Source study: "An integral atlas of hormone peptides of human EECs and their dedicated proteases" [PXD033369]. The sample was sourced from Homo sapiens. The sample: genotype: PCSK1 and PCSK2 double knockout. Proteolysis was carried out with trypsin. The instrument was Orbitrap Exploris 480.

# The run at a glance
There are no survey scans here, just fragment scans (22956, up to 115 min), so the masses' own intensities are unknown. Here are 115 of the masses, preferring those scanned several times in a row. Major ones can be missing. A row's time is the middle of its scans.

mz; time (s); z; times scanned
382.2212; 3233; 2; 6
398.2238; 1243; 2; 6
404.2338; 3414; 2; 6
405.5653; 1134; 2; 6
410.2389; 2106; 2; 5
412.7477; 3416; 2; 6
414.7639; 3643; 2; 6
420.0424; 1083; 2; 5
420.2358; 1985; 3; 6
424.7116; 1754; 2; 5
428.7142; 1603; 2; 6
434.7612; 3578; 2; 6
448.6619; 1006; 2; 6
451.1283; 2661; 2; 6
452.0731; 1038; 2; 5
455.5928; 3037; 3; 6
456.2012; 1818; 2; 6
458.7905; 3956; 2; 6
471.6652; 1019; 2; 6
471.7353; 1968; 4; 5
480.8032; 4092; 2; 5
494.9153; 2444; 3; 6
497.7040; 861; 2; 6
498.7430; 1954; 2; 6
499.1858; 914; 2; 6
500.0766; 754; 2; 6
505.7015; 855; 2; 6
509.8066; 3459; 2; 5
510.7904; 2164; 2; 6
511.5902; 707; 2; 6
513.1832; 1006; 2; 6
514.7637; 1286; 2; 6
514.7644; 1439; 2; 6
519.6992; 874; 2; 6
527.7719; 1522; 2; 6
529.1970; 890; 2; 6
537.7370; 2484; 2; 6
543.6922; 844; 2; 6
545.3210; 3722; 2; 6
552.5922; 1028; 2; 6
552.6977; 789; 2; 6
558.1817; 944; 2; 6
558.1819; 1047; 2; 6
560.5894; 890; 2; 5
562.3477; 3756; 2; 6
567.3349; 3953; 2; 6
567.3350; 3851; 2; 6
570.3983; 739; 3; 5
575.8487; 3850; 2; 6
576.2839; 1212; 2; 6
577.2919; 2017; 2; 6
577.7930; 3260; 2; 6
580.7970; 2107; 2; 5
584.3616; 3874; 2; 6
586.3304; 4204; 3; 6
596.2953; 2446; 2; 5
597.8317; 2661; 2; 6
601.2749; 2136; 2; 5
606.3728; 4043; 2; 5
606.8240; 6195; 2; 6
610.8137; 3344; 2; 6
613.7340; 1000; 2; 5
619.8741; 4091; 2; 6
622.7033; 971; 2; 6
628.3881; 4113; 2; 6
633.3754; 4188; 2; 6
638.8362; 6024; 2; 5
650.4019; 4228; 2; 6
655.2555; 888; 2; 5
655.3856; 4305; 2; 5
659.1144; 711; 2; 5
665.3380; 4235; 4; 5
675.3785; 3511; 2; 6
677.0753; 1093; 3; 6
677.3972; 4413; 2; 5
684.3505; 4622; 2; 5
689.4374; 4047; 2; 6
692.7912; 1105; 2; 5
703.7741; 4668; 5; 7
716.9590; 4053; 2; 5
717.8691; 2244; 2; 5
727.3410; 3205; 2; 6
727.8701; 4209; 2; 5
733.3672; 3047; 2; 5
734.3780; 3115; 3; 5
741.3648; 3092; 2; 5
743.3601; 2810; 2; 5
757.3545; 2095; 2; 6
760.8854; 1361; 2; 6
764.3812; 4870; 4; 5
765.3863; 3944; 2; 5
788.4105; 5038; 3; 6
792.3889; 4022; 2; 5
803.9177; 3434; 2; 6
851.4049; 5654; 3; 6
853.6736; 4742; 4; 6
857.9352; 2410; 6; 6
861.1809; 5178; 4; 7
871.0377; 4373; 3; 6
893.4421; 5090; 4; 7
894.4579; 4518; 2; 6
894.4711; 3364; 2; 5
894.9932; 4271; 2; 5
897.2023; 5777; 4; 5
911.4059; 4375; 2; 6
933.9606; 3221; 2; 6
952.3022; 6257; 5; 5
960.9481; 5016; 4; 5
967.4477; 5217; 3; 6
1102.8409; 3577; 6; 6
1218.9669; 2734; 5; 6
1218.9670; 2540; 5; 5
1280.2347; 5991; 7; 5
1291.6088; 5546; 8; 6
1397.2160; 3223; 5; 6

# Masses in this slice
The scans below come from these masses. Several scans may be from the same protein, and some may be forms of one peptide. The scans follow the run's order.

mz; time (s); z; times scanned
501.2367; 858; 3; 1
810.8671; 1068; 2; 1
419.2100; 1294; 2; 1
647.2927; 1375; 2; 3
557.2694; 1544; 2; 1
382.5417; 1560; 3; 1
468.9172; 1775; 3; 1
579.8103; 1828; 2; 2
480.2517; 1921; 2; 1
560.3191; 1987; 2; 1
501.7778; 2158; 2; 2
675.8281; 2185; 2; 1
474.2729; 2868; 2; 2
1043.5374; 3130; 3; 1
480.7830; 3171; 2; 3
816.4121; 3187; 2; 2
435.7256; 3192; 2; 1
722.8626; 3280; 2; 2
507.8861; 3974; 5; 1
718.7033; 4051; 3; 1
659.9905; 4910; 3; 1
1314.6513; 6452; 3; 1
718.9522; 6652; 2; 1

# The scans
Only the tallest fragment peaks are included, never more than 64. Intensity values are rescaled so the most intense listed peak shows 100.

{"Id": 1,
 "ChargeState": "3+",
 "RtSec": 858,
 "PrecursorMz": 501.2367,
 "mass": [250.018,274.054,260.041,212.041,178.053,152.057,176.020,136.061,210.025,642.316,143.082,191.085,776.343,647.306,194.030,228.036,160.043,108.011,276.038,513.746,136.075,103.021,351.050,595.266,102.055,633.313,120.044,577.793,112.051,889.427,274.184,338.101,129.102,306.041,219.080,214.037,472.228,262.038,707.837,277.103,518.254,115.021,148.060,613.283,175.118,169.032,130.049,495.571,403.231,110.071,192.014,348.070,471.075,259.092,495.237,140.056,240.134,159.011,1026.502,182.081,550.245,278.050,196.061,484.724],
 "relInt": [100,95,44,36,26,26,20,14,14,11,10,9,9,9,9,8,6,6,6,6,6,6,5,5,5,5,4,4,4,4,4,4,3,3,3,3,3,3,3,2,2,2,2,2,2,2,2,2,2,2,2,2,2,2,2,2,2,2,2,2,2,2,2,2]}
Explained peaks: imm(E) = 102.055, imm(H) = 110.071, y1 = 175.118, a2 = 191.085, b2 = 219.080, y2 = 274.184, y3 = 403.231, y11^3+ = 472.228, precursor-H2O^3+ = 495.237, precursor-NH3^3+ = 495.571, y8^2+ = 513.746, y4 = 518.254, b9^2+ = 550.245, y9^2+ = 577.793, b5-H2O = 595.266, b5 = 613.283, y10-H2O^2+ = 633.313, y10^2+ = 642.316, y5 = 647.306, y11^2+ = 707.837, y6 = 776.343, y7 = 889.427, y8 = 1026.502
Sequence: SMEKHIEEDEVR [99%]

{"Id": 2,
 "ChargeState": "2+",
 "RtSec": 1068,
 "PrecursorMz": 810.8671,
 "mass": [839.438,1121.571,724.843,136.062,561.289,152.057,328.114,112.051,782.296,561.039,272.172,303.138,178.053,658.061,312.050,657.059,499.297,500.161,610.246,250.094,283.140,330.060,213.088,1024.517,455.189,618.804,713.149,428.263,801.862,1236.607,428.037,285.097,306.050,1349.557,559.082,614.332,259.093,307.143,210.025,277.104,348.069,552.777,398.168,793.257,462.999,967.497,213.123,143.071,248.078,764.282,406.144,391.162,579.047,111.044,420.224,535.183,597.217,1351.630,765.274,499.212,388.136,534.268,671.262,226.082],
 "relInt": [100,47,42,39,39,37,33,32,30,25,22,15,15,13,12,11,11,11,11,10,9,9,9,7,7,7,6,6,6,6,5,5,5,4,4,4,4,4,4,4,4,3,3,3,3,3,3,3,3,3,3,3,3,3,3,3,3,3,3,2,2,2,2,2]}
Explained peaks: internal-DP = 213.088, y2 = 272.172, internal-PGQ = 283.140, internal-DPD = 328.114, internal-DPGQ = 398.168, y8^2+ = 420.224, y4 = 428.263, y5 = 499.297, b5 = 500.161, y11-NH3^2+ = 552.777, y11^2+ = 561.289, b6 = 597.217, internal-PDDPGQ = 610.246, y6 = 614.332, y12^2+ = 618.804, y14^2+ = 724.843, b8-H2O = 764.282, b8-NH3 = 765.274, b8 = 782.296, precursor-H2O^2+ = 801.862, y8 = 839.438, y9 = 967.497, y10 = 1024.517, y11 = 1121.571, y12 = 1236.607, b14 = 1349.557, y13 = 1351.630
Sequence: GDPDDPGQPQDAGVPR [99%]

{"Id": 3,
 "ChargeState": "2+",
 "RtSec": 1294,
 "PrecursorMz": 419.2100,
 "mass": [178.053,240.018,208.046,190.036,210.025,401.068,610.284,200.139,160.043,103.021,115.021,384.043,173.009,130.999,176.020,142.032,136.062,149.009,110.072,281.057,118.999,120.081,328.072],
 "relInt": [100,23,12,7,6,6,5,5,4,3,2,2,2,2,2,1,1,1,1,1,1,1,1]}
Explained peaks: imm(F) = 120.081, a2 = 200.139, y5 = 610.284
Sequence: NISFNDK [60%] / other [40%]

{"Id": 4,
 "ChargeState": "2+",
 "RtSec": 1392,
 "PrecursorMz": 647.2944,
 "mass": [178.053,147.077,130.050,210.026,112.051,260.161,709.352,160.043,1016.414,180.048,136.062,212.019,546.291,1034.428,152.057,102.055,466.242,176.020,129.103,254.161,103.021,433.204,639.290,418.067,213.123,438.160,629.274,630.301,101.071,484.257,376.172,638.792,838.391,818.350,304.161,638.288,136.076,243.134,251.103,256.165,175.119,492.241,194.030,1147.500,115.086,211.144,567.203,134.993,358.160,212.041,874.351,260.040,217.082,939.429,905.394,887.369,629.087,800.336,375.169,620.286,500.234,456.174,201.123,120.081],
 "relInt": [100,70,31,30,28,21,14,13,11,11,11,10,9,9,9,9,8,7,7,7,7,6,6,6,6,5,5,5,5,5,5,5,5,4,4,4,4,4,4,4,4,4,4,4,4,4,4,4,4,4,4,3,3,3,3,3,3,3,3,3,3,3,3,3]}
Explained peaks: imm(Q) = 101.071, imm(E) = 102.055, a2 = 115.086, y1-NH3 = 130.050, y1 = 147.077, y2-NH3 = 243.134, b3 = 256.165, y2 = 260.161, internal-LED = 358.160, b5 = 500.234, y6 = 620.286, precursor-H2O^2+ = 638.288, precursor-H2O^2+ isotope = 638.792, precursor-H2O^2+ 2nd isotope = 639.290, b9-H2O = 800.336, b9 = 818.350, b10-H2O = 887.369, b10 = 905.394, b11-H2O = 1016.414, b11 = 1034.428, b12 = 1147.500
Sequence: AALEDSSGSSELQ [99%]

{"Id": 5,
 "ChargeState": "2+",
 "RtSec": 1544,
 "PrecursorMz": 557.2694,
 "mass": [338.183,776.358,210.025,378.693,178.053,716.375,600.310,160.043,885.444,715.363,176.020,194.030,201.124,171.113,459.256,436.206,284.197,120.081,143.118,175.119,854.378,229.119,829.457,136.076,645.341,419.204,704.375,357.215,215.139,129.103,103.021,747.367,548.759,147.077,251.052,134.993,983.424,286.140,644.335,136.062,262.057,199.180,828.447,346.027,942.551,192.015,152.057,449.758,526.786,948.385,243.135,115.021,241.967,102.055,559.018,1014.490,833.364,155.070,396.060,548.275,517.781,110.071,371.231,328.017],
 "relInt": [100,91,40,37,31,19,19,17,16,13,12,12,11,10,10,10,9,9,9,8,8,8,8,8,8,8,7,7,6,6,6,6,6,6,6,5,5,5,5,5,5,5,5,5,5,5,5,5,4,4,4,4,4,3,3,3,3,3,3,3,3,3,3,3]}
Explained peaks: imm(E) = 102.055, imm(F) = 120.081, imm(Y) = 136.076, y1 = 175.119, a2 = 215.139, b2 = 243.135, y2 = 338.183, y5^2+ = 378.693, internal-DFR = 419.204, y6^2+ = 436.206, precursor-NH3^2+ = 548.759, b6 = 776.358, y6-NH3 = 854.378, y7-NH3 = 983.424
Sequence: LEDFRDYR [90%]

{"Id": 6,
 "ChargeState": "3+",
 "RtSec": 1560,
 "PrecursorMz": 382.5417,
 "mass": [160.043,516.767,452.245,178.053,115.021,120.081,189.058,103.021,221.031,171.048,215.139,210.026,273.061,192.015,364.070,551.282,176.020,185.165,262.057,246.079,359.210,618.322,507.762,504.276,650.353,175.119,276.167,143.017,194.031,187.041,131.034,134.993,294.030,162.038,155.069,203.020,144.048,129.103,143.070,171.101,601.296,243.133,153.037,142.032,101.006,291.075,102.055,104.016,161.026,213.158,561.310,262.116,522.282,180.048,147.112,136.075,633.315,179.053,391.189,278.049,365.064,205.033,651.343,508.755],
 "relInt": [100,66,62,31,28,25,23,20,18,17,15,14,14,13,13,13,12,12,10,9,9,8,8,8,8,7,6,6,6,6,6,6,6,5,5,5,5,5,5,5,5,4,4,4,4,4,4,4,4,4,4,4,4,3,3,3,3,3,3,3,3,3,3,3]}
Explained peaks: imm(E) = 102.055, y1 = 175.119, a2 = 215.139, b2 = 243.133, y6^2+ = 359.210, y8^2+ = 452.245, y9-H2O^2+ = 507.762, y9^2+ = 516.767, y5 = 561.310
Sequence: LEADRMAALR [98%]

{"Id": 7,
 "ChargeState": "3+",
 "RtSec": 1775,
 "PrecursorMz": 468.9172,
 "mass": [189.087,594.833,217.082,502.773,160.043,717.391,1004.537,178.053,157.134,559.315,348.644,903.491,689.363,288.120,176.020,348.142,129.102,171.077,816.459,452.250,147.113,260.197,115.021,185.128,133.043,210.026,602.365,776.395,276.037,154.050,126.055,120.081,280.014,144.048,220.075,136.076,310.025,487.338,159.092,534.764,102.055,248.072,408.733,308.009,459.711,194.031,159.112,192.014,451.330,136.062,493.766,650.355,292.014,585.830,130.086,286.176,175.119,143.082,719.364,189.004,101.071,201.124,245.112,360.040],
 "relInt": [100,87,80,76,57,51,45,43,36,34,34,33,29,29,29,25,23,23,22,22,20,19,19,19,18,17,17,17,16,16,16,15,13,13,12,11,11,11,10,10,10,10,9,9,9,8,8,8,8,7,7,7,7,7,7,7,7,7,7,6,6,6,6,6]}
Explained peaks: imm(E) = 102.055, y1-H2O = 129.102, y1-NH3 = 130.086, y1 = 147.113, internal-AI-CO = 157.134, internal-AI = 185.128, a2 = 189.087, b2 = 217.082, internal-AIT = 286.176, b3 = 288.120, y7^2+ = 408.733, y8^2+ = 452.250, y4 = 487.338, y9-H2O^2+ = 493.766, y9^2+ = 502.773, y10^2+ = 559.315, y11-H2O^2+ = 585.830, y11^2+ = 594.833, y5 = 602.365, y12-H2O^2+ = 650.355, y6 = 717.391, y7 = 816.459, y8 = 903.491, y9 = 1004.537
Sequence: SEAITSVDDAIRK [99%]

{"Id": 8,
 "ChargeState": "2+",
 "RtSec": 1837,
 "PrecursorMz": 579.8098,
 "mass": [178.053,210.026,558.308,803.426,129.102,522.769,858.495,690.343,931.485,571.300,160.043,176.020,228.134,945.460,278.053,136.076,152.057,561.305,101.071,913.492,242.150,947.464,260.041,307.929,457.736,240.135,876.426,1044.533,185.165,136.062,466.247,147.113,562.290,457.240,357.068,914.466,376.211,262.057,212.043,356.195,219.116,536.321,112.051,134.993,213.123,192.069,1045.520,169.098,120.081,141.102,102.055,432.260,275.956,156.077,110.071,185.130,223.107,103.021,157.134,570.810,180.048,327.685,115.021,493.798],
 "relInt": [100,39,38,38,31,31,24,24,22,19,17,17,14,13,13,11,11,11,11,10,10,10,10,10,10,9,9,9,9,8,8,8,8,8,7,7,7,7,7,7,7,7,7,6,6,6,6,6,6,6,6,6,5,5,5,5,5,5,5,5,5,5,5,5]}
Explained peaks: imm(Q) = 101.071, imm(E) = 102.055, y1-H2O = 129.102, y1 = 147.113, b2 = 228.134, b3 = 356.195, y3 = 432.260, y7-H2O^2+ = 457.240, y7-NH3^2+ = 457.736, y7^2+ = 466.247, y4 = 561.305, precursor-H2O^2+ = 570.810, precursor-NH3^2+ = 571.300, y5 = 690.343, y6 = 803.426, y7-NH3 = 914.466, y7 = 931.485
Sequence: (+43.01)-ALQLEEERK [70%] / other [30%]

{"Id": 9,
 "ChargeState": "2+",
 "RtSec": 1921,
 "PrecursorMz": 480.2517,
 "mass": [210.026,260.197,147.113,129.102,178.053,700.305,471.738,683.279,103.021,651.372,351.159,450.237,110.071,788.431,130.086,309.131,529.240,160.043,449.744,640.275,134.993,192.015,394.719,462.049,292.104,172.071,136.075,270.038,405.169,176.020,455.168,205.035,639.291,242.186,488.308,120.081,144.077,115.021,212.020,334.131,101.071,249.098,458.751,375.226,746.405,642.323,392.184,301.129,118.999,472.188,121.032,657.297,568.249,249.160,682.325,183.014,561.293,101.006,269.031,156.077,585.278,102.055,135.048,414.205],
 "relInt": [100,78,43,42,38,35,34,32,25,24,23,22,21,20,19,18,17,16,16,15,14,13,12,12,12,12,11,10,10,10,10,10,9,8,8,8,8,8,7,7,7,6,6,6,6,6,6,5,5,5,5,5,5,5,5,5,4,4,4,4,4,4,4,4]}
Explained peaks: imm(Q) = 101.071, imm(H) = 110.071, y1-H2O = 129.102, y1-NH3 = 130.086, imm(Y) = 136.075, a1 = 144.077, y1 = 147.113, b1 = 172.071, y2-H2O = 242.186, y2 = 260.197, b2-NH3 = 292.104, internal-HY = 301.129, b2 = 309.131, y3 = 375.226, internal-YID = 392.184, y6^2+ = 394.719, b3-NH3 = 455.168, precursor-NH3^2+ = 471.738, y4 = 488.308, internal-HYID = 529.240, b4-NH3 = 568.249, b4 = 585.278, y5 = 651.372, b5-NH3 = 683.279, b5 = 700.305, y6 = 788.431
Sequence: (+43.01)-QHYIDLK [85%] / other [15%]

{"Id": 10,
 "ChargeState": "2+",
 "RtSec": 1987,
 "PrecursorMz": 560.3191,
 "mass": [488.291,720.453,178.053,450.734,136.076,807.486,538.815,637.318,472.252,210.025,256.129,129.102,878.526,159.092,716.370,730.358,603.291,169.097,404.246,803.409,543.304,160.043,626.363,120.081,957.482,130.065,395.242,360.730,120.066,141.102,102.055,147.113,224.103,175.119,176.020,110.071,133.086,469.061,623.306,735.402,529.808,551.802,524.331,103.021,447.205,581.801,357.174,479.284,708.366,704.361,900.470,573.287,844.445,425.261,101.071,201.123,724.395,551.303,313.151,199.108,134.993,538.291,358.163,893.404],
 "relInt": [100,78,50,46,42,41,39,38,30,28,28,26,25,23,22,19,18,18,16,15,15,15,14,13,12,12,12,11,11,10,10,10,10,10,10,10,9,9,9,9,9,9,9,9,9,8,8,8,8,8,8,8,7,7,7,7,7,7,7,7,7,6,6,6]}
Explained peaks: imm(H) = 110.071, y1 = 175.119, b2-H2O = 224.103, internal-PAS = 256.129, b3 = 313.151, y6^2+ = 360.730, y7-H2O^2+ = 395.242, y7^2+ = 404.246, y3 = 425.261, y9-H2O^2+ = 479.284, y9^2+ = 488.291, y4 = 524.331, precursor-NH3^2+ = 551.802, y6 = 720.453, y7 = 807.486, y8 = 878.526
Sequence: (+43.01)-TPASPVVHIR [90%]

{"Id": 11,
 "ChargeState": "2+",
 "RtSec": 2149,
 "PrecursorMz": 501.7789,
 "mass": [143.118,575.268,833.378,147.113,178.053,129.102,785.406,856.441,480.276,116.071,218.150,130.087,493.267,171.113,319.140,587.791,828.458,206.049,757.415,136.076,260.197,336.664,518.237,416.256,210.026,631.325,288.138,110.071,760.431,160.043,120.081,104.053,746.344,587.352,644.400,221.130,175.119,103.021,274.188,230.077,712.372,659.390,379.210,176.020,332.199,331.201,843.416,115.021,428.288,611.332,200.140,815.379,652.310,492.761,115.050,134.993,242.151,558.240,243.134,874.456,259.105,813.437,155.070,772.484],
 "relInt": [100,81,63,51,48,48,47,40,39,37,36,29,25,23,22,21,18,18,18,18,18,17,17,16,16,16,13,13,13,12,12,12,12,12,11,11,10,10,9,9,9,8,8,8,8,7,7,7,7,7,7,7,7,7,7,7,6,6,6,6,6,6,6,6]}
Explained peaks: imm(F) = 120.081, y1-H2O = 129.102, y1-NH3 = 130.087, y1 = 147.113, y2-H2O = 200.140, y2 = 218.150, b4^2+ = 288.138, b5^2+ = 336.664, y4 = 428.288, precursor-NH3^2+ = 493.267, b4-NH3 = 558.240, b4 = 575.268, a6 = 757.415, b6 = 785.406, b7 = 856.441
Sequence: (+43.01)-NFRNPLAK [80%] / other [20%]

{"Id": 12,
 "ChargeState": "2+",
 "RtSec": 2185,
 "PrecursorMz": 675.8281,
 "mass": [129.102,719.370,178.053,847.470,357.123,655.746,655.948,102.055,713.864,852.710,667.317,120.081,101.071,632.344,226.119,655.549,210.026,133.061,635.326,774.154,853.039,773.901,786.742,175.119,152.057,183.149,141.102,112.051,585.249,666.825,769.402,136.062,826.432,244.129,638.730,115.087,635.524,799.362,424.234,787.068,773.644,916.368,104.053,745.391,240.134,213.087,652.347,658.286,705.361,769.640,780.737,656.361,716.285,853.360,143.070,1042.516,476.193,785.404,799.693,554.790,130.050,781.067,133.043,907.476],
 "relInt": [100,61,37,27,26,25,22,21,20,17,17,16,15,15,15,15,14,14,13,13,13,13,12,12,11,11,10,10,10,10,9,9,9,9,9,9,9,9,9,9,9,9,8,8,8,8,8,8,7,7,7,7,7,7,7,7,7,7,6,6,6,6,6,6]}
Explained peaks: imm(Q) = 101.071, imm(E) = 102.055, imm(M) = 104.053, imm(F) = 120.081, y1 = 175.119, b3 = 357.123, y7^2+ = 424.234, y9^2+ = 554.790, y5 = 632.344, precursor-H2O^2+ = 666.825, precursor-NH3^2+ = 667.317, y6 = 719.370, y7 = 847.470
Sequence: (-17.03)-QMNFKSNTLER [99%]

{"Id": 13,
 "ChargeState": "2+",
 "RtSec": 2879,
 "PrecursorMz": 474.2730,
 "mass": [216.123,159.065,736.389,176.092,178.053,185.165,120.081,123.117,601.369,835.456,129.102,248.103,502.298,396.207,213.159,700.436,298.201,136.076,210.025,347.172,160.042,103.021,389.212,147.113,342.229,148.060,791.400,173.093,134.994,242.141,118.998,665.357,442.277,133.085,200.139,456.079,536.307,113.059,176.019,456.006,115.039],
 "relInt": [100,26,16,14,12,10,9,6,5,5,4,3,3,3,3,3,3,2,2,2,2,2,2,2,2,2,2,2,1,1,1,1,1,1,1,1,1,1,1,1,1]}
Explained peaks: imm(F) = 120.081, y1-H2O = 129.102, y1 = 147.113, b2 = 248.103, b3 = 347.172, y3 = 389.212, y4 = 502.298, y5 = 601.369, y6 = 700.436
Sequence: (+43.01)-GFVVINQK [40%] / other [60%]

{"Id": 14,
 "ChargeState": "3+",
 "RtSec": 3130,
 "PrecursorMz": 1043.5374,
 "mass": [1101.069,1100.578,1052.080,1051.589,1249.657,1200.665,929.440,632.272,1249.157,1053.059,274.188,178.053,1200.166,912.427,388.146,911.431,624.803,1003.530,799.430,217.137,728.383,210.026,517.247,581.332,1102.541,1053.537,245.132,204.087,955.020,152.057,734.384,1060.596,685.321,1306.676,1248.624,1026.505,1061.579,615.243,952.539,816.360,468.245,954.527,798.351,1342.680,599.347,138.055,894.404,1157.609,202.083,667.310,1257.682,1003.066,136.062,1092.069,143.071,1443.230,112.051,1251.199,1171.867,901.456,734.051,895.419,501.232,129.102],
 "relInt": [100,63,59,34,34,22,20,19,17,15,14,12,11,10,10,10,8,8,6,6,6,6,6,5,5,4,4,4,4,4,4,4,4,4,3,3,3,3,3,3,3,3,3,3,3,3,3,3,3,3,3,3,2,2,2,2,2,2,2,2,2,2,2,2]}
Explained peaks: internal-SN = 202.083, a2 = 217.137, b2 = 245.132, y2 = 274.188, internal-SNAD = 388.146, b5 = 517.247, b6-NH3 = 615.243, y11^2+ = 624.803, b6 = 632.272, b14-H2O^2+ = 728.383, b8-H2O = 798.351, y7-NH3 = 799.430, b8 = 816.360, b9-H2O = 911.431, b9-NH3 = 912.427, b9 = 929.440, y19-H3PO4^2+ = 954.527, y20-H3PO4^2+ = 1003.066, y19^2+ = 1003.530, b10 = 1026.505, y21-H3PO4^2+ = 1051.589, y21-NH3^2+ = 1092.069, y21^2+ = 1100.578, b24-H3PO4^2+ = 1157.609, y24-H3PO4^2+ = 1200.166, y24-H3PO4^2+ isotope = 1200.665, b25-NH3^2+ = 1248.624, y24^2+ = 1249.157, y24^2+ isotope = 1249.657, y25-H3PO4^2+ = 1257.682, y25^2+ = 1306.676
Sequence: MISNADPSIPPPPRAPAPAPPGT(+79.97)VTQVDVR [50%] / MISNADPSIPPPPRAPAPAPPGTVT(+79.97)QVDVR [35%] / other [15%]

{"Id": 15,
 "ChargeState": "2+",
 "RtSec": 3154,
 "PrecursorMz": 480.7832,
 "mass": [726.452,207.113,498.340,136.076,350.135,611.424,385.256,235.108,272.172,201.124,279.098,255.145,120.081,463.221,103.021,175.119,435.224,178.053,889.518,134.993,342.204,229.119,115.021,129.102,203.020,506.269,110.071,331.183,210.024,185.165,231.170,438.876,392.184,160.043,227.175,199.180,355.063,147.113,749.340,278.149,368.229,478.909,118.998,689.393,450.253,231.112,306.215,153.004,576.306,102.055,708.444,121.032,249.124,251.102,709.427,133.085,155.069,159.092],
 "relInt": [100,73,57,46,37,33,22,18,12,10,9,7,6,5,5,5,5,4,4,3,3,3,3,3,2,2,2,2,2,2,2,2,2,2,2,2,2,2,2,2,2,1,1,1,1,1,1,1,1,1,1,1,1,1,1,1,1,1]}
Explained peaks: imm(Y) = 136.076, y1 = 175.119, internal-II-CO = 199.180, internal-DI-CO = 201.124, a2 = 207.113, internal-II = 227.175, internal-DI = 229.119, b2 = 235.108, internal-YD-CO = 251.102, y2-NH3 = 255.145, y2 = 272.172, internal-YD = 279.098, y5^2+ = 306.215, internal-DII = 342.204, b3 = 350.135, y3-NH3 = 368.229, y3 = 385.256, internal-YDI = 392.184, a4 = 435.224, b4 = 463.221, y4 = 498.340, b5 = 576.306, y5 = 611.424, b6 = 689.393, y6-H2O = 708.444, y6-NH3 = 709.427, y6 = 726.452, y7 = 889.518
Sequence: AYDIILPR [99%]

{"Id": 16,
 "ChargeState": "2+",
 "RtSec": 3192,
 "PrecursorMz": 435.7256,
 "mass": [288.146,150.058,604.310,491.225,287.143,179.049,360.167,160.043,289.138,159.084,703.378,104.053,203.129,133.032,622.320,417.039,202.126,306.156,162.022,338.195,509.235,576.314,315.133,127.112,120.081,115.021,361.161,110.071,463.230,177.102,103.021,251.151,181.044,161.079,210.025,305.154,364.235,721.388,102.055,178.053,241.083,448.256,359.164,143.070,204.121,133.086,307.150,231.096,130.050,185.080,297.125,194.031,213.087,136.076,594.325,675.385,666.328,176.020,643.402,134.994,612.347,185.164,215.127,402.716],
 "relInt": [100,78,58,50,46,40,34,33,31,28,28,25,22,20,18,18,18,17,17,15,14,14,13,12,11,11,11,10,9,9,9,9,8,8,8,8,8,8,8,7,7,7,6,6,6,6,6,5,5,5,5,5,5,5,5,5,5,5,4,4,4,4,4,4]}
Explained peaks: a1 = 102.055, imm(H) = 110.071, a2 = 231.096, b2-H2O = 241.083, b4-H2O = 491.225, b4 = 509.235, y5-H2O = 594.325, y5 = 612.347
Sequence: EELHSQK [85%] / other [15%]

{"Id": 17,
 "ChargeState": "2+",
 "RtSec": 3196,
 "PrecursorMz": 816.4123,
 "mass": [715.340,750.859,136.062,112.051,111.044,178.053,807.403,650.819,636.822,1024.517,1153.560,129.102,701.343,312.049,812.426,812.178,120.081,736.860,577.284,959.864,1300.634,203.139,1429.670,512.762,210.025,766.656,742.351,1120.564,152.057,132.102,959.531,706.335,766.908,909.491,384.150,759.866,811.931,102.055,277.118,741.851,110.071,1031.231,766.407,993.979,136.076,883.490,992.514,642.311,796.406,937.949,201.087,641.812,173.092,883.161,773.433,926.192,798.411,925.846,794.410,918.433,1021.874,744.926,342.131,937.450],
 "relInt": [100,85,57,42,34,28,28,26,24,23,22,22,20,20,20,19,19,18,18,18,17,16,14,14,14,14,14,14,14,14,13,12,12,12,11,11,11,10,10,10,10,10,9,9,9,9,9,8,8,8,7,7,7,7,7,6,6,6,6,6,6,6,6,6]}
Explained peaks: imm(E) = 102.055, imm(F) = 120.081, y1 = 132.102, internal-EA-CO = 173.092, internal-EA = 201.087, y2 = 203.139, internal-EF = 277.118, b4 = 384.150, b9^2+ = 512.762, b10^2+ = 577.284, b11-H2O^2+ = 641.812, b11-NH3^2+ = 642.311, b11^2+ = 650.819, b12-H2O^2+ = 706.335, b12^2+ = 715.340, b13-H2O^2+ = 741.851, b13-NH3^2+ = 742.351, b13^2+ = 750.859, b7 = 796.406, precursor-H2O^2+ = 807.403, b8 = 909.491, y8 = 992.514, b9 = 1024.517, y9 = 1120.564, b10 = 1153.560, b11 = 1300.634, b12 = 1429.670
Sequence: (-17.03)-QGNTKQRIDEFEAL [99%]

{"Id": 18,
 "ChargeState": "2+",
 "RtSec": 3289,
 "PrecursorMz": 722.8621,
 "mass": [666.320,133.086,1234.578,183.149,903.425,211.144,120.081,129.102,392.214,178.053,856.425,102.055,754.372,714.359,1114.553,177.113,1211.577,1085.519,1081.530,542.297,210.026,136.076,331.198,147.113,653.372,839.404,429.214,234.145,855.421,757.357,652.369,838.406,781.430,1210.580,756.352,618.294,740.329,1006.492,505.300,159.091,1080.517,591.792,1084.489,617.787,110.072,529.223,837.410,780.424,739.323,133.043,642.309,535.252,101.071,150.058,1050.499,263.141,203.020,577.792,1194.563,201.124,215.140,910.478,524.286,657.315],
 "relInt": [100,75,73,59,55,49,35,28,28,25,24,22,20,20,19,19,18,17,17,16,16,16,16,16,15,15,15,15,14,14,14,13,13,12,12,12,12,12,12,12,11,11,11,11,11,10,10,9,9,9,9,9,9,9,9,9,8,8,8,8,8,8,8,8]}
Explained peaks: imm(E) = 102.055, imm(F) = 120.081, y1 = 150.058, a2 = 183.149, b2 = 211.144, y2 = 263.141, internal-PPSF = 429.214, b5-H2O = 524.286, b5 = 542.297, b11^2+ = 591.792, y11^2+ = 617.787, y11^2+ isotope = 618.294, y12-H2O^2+ = 657.315, y12^2+ = 666.320, y8 = 903.425, y9 = 1050.499, y11 = 1234.578
Sequence: LPPSFPGNKDELM [99%]

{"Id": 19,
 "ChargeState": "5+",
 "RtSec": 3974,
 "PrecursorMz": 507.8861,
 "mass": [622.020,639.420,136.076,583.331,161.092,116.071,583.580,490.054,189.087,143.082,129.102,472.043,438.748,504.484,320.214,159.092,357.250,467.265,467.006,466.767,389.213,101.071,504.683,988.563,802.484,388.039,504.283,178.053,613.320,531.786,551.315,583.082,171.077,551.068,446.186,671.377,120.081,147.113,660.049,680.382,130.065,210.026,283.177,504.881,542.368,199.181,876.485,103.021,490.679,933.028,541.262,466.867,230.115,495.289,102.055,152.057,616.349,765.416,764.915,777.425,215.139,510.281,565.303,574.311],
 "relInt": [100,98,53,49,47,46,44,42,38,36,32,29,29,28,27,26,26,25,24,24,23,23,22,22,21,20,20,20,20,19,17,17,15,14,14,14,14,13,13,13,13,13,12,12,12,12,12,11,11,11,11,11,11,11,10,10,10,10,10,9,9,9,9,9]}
Explained peaks: imm(Q) = 101.071, imm(E) = 102.055, y1-H2O = 129.102, imm(Y) = 136.076, y1 = 147.113, imm(W) = 159.092, a2 = 161.092, b2-H2O = 171.077, b2 = 189.087, internal-TQ = 230.115, internal-PGK = 283.177, y6^2+ = 320.214, y3 = 357.250, b4 = 446.186, precursor-H2O^5+ = 504.283, precursor-NH3^5+ = 504.484, precursor-NH3^5+ isotope = 504.683, precursor-NH3^5+ 2nd isotope = 504.881, b5-H2O = 541.262, y5 = 542.368, y15^3+ = 622.020, y6 = 639.420, b13-H2O^2+ = 765.416, internal-PC(+57.02)RIHL = 777.425, y7 = 802.484, y8 = 988.563
Sequence: STQEIIPC(+57.02)RIHLVWYPGKPLK [90%]

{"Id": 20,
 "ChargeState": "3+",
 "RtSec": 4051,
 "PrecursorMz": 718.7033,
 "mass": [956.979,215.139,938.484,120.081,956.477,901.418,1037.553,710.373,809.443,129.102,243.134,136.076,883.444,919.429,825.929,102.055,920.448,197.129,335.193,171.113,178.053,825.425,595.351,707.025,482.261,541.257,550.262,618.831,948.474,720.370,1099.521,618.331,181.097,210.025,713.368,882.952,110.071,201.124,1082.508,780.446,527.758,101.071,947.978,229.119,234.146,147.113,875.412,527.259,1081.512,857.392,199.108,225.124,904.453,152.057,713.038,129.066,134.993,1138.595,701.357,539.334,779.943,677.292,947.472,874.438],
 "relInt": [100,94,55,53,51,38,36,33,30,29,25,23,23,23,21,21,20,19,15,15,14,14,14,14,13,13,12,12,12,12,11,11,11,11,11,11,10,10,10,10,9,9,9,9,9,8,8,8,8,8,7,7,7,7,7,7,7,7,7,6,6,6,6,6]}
Explained peaks: a1 = 102.055, imm(F) = 120.081, y1-H2O = 129.102, y1 = 147.113, internal-PT-CO = 171.113, internal-PT-H2O = 181.097, internal-PT = 199.108, internal-TV = 201.124, a2 = 215.139, b2-H2O = 225.124, internal-VE = 229.119, y2 = 234.146, b2 = 243.134, y3 = 335.193, y4 = 482.261, b10-H2O^2+ = 550.262, y5 = 595.351, y11^2+ = 618.331, y11^2+ isotope = 618.831, y6 = 710.373, y7 = 809.443, y15^2+ = 825.425, y15^2+ isotope = 825.929, b8-H2O = 901.418, b8 = 919.429, y8 = 938.484, y17-H2O^2+ = 947.472, y17-H2O^2+ isotope = 947.978, y17-H2O^2+ 2nd isotope = 948.474, y17^2+ = 956.477, y17^2+ isotope = 956.979, y9 = 1037.553, b10-H2O = 1099.521, y10 = 1138.595
Sequence: EIFDSRGNPTVEVDLFTSK [99%]

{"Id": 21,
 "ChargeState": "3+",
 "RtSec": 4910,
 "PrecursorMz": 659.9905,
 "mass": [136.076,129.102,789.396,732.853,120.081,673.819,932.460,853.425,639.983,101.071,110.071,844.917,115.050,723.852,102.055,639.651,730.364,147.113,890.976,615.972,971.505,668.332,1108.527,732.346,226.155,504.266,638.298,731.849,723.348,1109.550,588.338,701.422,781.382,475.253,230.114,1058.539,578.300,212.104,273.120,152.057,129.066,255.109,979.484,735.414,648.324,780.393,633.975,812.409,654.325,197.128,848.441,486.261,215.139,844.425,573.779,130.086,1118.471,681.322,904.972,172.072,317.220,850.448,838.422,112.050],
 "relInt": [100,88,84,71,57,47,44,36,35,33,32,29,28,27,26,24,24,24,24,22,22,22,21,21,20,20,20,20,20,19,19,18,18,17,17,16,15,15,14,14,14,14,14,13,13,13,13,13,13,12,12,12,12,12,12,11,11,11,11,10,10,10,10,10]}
Explained peaks: imm(Q) = 101.071, imm(E) = 102.055, b1 = 115.050, imm(F) = 120.081, y1-H2O = 129.102, y1-NH3 = 130.086, y1 = 147.113, b2 = 172.072, b3-H2O = 255.109, b3 = 273.120, y3 = 317.220, y11^2+ = 668.332, y12-H2O^2+ = 723.852, y12^2+ = 732.853, y6 = 735.414, y13-H2O^2+ = 780.393, y13^2+ = 789.396, y14-H2O^2+ = 844.425, y14-NH3^2+ = 844.917, y7 = 850.448, y14^2+ = 853.425, y16^2+ = 932.460, y8 = 979.484, y9 = 1108.527
Sequence: (+43.01)-AGTQIENIEEDFRDGLK [85%] / other [15%]

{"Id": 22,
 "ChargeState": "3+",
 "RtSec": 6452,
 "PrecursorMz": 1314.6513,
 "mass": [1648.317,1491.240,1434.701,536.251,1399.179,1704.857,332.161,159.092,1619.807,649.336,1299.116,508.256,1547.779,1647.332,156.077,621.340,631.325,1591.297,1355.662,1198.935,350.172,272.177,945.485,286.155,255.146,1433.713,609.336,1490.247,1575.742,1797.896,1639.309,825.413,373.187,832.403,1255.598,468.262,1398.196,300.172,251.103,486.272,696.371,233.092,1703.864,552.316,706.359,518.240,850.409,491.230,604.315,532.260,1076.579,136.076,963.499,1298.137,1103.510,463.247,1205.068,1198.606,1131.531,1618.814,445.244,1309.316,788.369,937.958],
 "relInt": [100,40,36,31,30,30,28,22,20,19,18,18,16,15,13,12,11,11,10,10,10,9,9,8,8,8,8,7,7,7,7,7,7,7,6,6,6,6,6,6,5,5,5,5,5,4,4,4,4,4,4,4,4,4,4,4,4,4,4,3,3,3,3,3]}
Explained peaks: imm(Y) = 136.076, y1 = 156.077, imm(W) = 159.092, b2-H2O = 233.092, b2 = 251.103, y2 = 255.146, b3-H2O = 332.161, b3 = 350.172, internal-SVW = 373.187, internal-SVWI = 486.272, a4 = 508.256, b4-H2O = 518.240, internal-MWIT = 532.260, b4 = 536.251, y5 = 552.316, y6 = 609.336, a5 = 621.340, b5-H2O = 631.325, b5 = 649.336, b6 = 706.359, b8-H2O = 832.403, b8 = 850.409, b9-H2O = 945.485, b9 = 963.499, b10 = 1076.579, y22^2+ = 1298.137, y24^2+ = 1398.196, y25^2+ = 1433.713, y26^2+ = 1490.247, y29^2+ = 1618.814, y30^2+ = 1647.332, y31^2+ = 1703.864
Sequence: YSVWIGGSILASLSTFQQMWITKQEYDEAGPSIVH [90%]

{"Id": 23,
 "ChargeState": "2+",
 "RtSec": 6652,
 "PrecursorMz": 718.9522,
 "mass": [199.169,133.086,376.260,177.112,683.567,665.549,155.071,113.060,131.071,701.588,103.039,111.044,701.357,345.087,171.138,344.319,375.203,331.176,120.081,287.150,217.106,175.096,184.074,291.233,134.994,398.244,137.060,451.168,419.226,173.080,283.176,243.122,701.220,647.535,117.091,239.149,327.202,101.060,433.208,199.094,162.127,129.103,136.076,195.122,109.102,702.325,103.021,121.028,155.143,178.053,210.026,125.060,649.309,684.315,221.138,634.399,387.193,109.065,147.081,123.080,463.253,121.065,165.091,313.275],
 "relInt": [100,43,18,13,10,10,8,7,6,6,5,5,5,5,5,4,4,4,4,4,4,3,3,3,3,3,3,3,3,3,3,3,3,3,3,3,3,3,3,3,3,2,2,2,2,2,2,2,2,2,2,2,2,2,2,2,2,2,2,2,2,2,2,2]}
Explained peaks: -
Sequence: no reliable match

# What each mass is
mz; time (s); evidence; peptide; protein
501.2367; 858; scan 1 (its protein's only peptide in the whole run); SMEKHIEEDEVR; STX3 (rests on one peptide)
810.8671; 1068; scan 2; GDPDDPGQPQDAGVPR; RARRES1
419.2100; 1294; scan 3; NISFNDK (uncertain); EZR (or a close relative), if the peptide is right
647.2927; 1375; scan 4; AALEDSSGSSELQ; EPS8
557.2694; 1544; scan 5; LEDFRDYR; ACTN1 (or a close relative)
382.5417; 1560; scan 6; LEADRMAALR; EZR
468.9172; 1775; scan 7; SEAITSVDDAIRK; EPS8L2
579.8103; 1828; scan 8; (+43.01)-ALQLEEERK (uncertain); EZR, if the peptide is right
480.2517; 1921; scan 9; (+43.01)-QHYIDLK; NME2 (or a close relative)
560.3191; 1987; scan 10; (+43.01)-TPASPVVHIR; HNRNPL
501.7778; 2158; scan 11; (+43.01)-NFRNPLAK (uncertain); ENO1, if the peptide is right
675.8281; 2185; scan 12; (-17.03)-QMNFKSNTLER; SARG
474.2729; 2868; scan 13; (+43.01)-GFVVINQK (only a guess); CCT6A (or a close relative), if the peptide is right
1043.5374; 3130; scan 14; MISNADPSIPPPPRAPAPAPPGT(+79.97)VTQVDVR (site uncertain); EPS8
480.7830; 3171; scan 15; AYDIILPR; GPRC5C
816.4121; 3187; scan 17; (-17.03)-QGNTKQRIDEFEAL; EZR
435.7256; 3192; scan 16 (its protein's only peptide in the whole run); EELHSQK; BRDT (rests on one peptide)
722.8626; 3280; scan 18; LPPSFPGNKDELM; EPS8L2
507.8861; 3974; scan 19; STQEIIPC(+57.02)RIHLVWYPGKPLK; RARRES1
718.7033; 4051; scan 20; EIFDSRGNPTVEVDLFTSK; ENO1
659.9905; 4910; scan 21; (+43.01)-AGTQIENIEEDFRDGLK; ACTN1
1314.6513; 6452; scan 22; YSVWIGGSILASLSTFQQMWITKQEYDEAGPSIVH; ACTA1
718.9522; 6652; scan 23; unlabelled; -

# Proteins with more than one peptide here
- Scans 2 and 19: 2 peptides of Retinoic acid receptor responder protein 1 (RARRES1, P49788). These scans cover residues 41-56 and 243-263 of its 294 residues.
- Scans 4 and 14: 2 peptides of Epidermal growth factor receptor kinase substrate 8 (EPS8, Q12929). These scans cover residues 201-230 and 782-794 of its 822 residues.
- Scans 5 and 21: 2 peptides of Alpha-actinin-1 (ACTN1, P12814). These scans cover residues 48-64 and 313-320 of its 892 residues. 1 of the peptides could also come from a close relative.
- Scans 6 and 17: 2 peptides of Ezrin (EZR, P15311). These scans cover residues 389-398 and 573-586 of its 586 residues. Scans 3 and 8 may belong here too.
- Scans 7 and 18: 2 peptides of Epidermal growth factor receptor kinase substrate 8-like protein 2 (EPS8L2, Q9H6S3). These scans cover residues 65-77 and 575-587 of its 715 residues.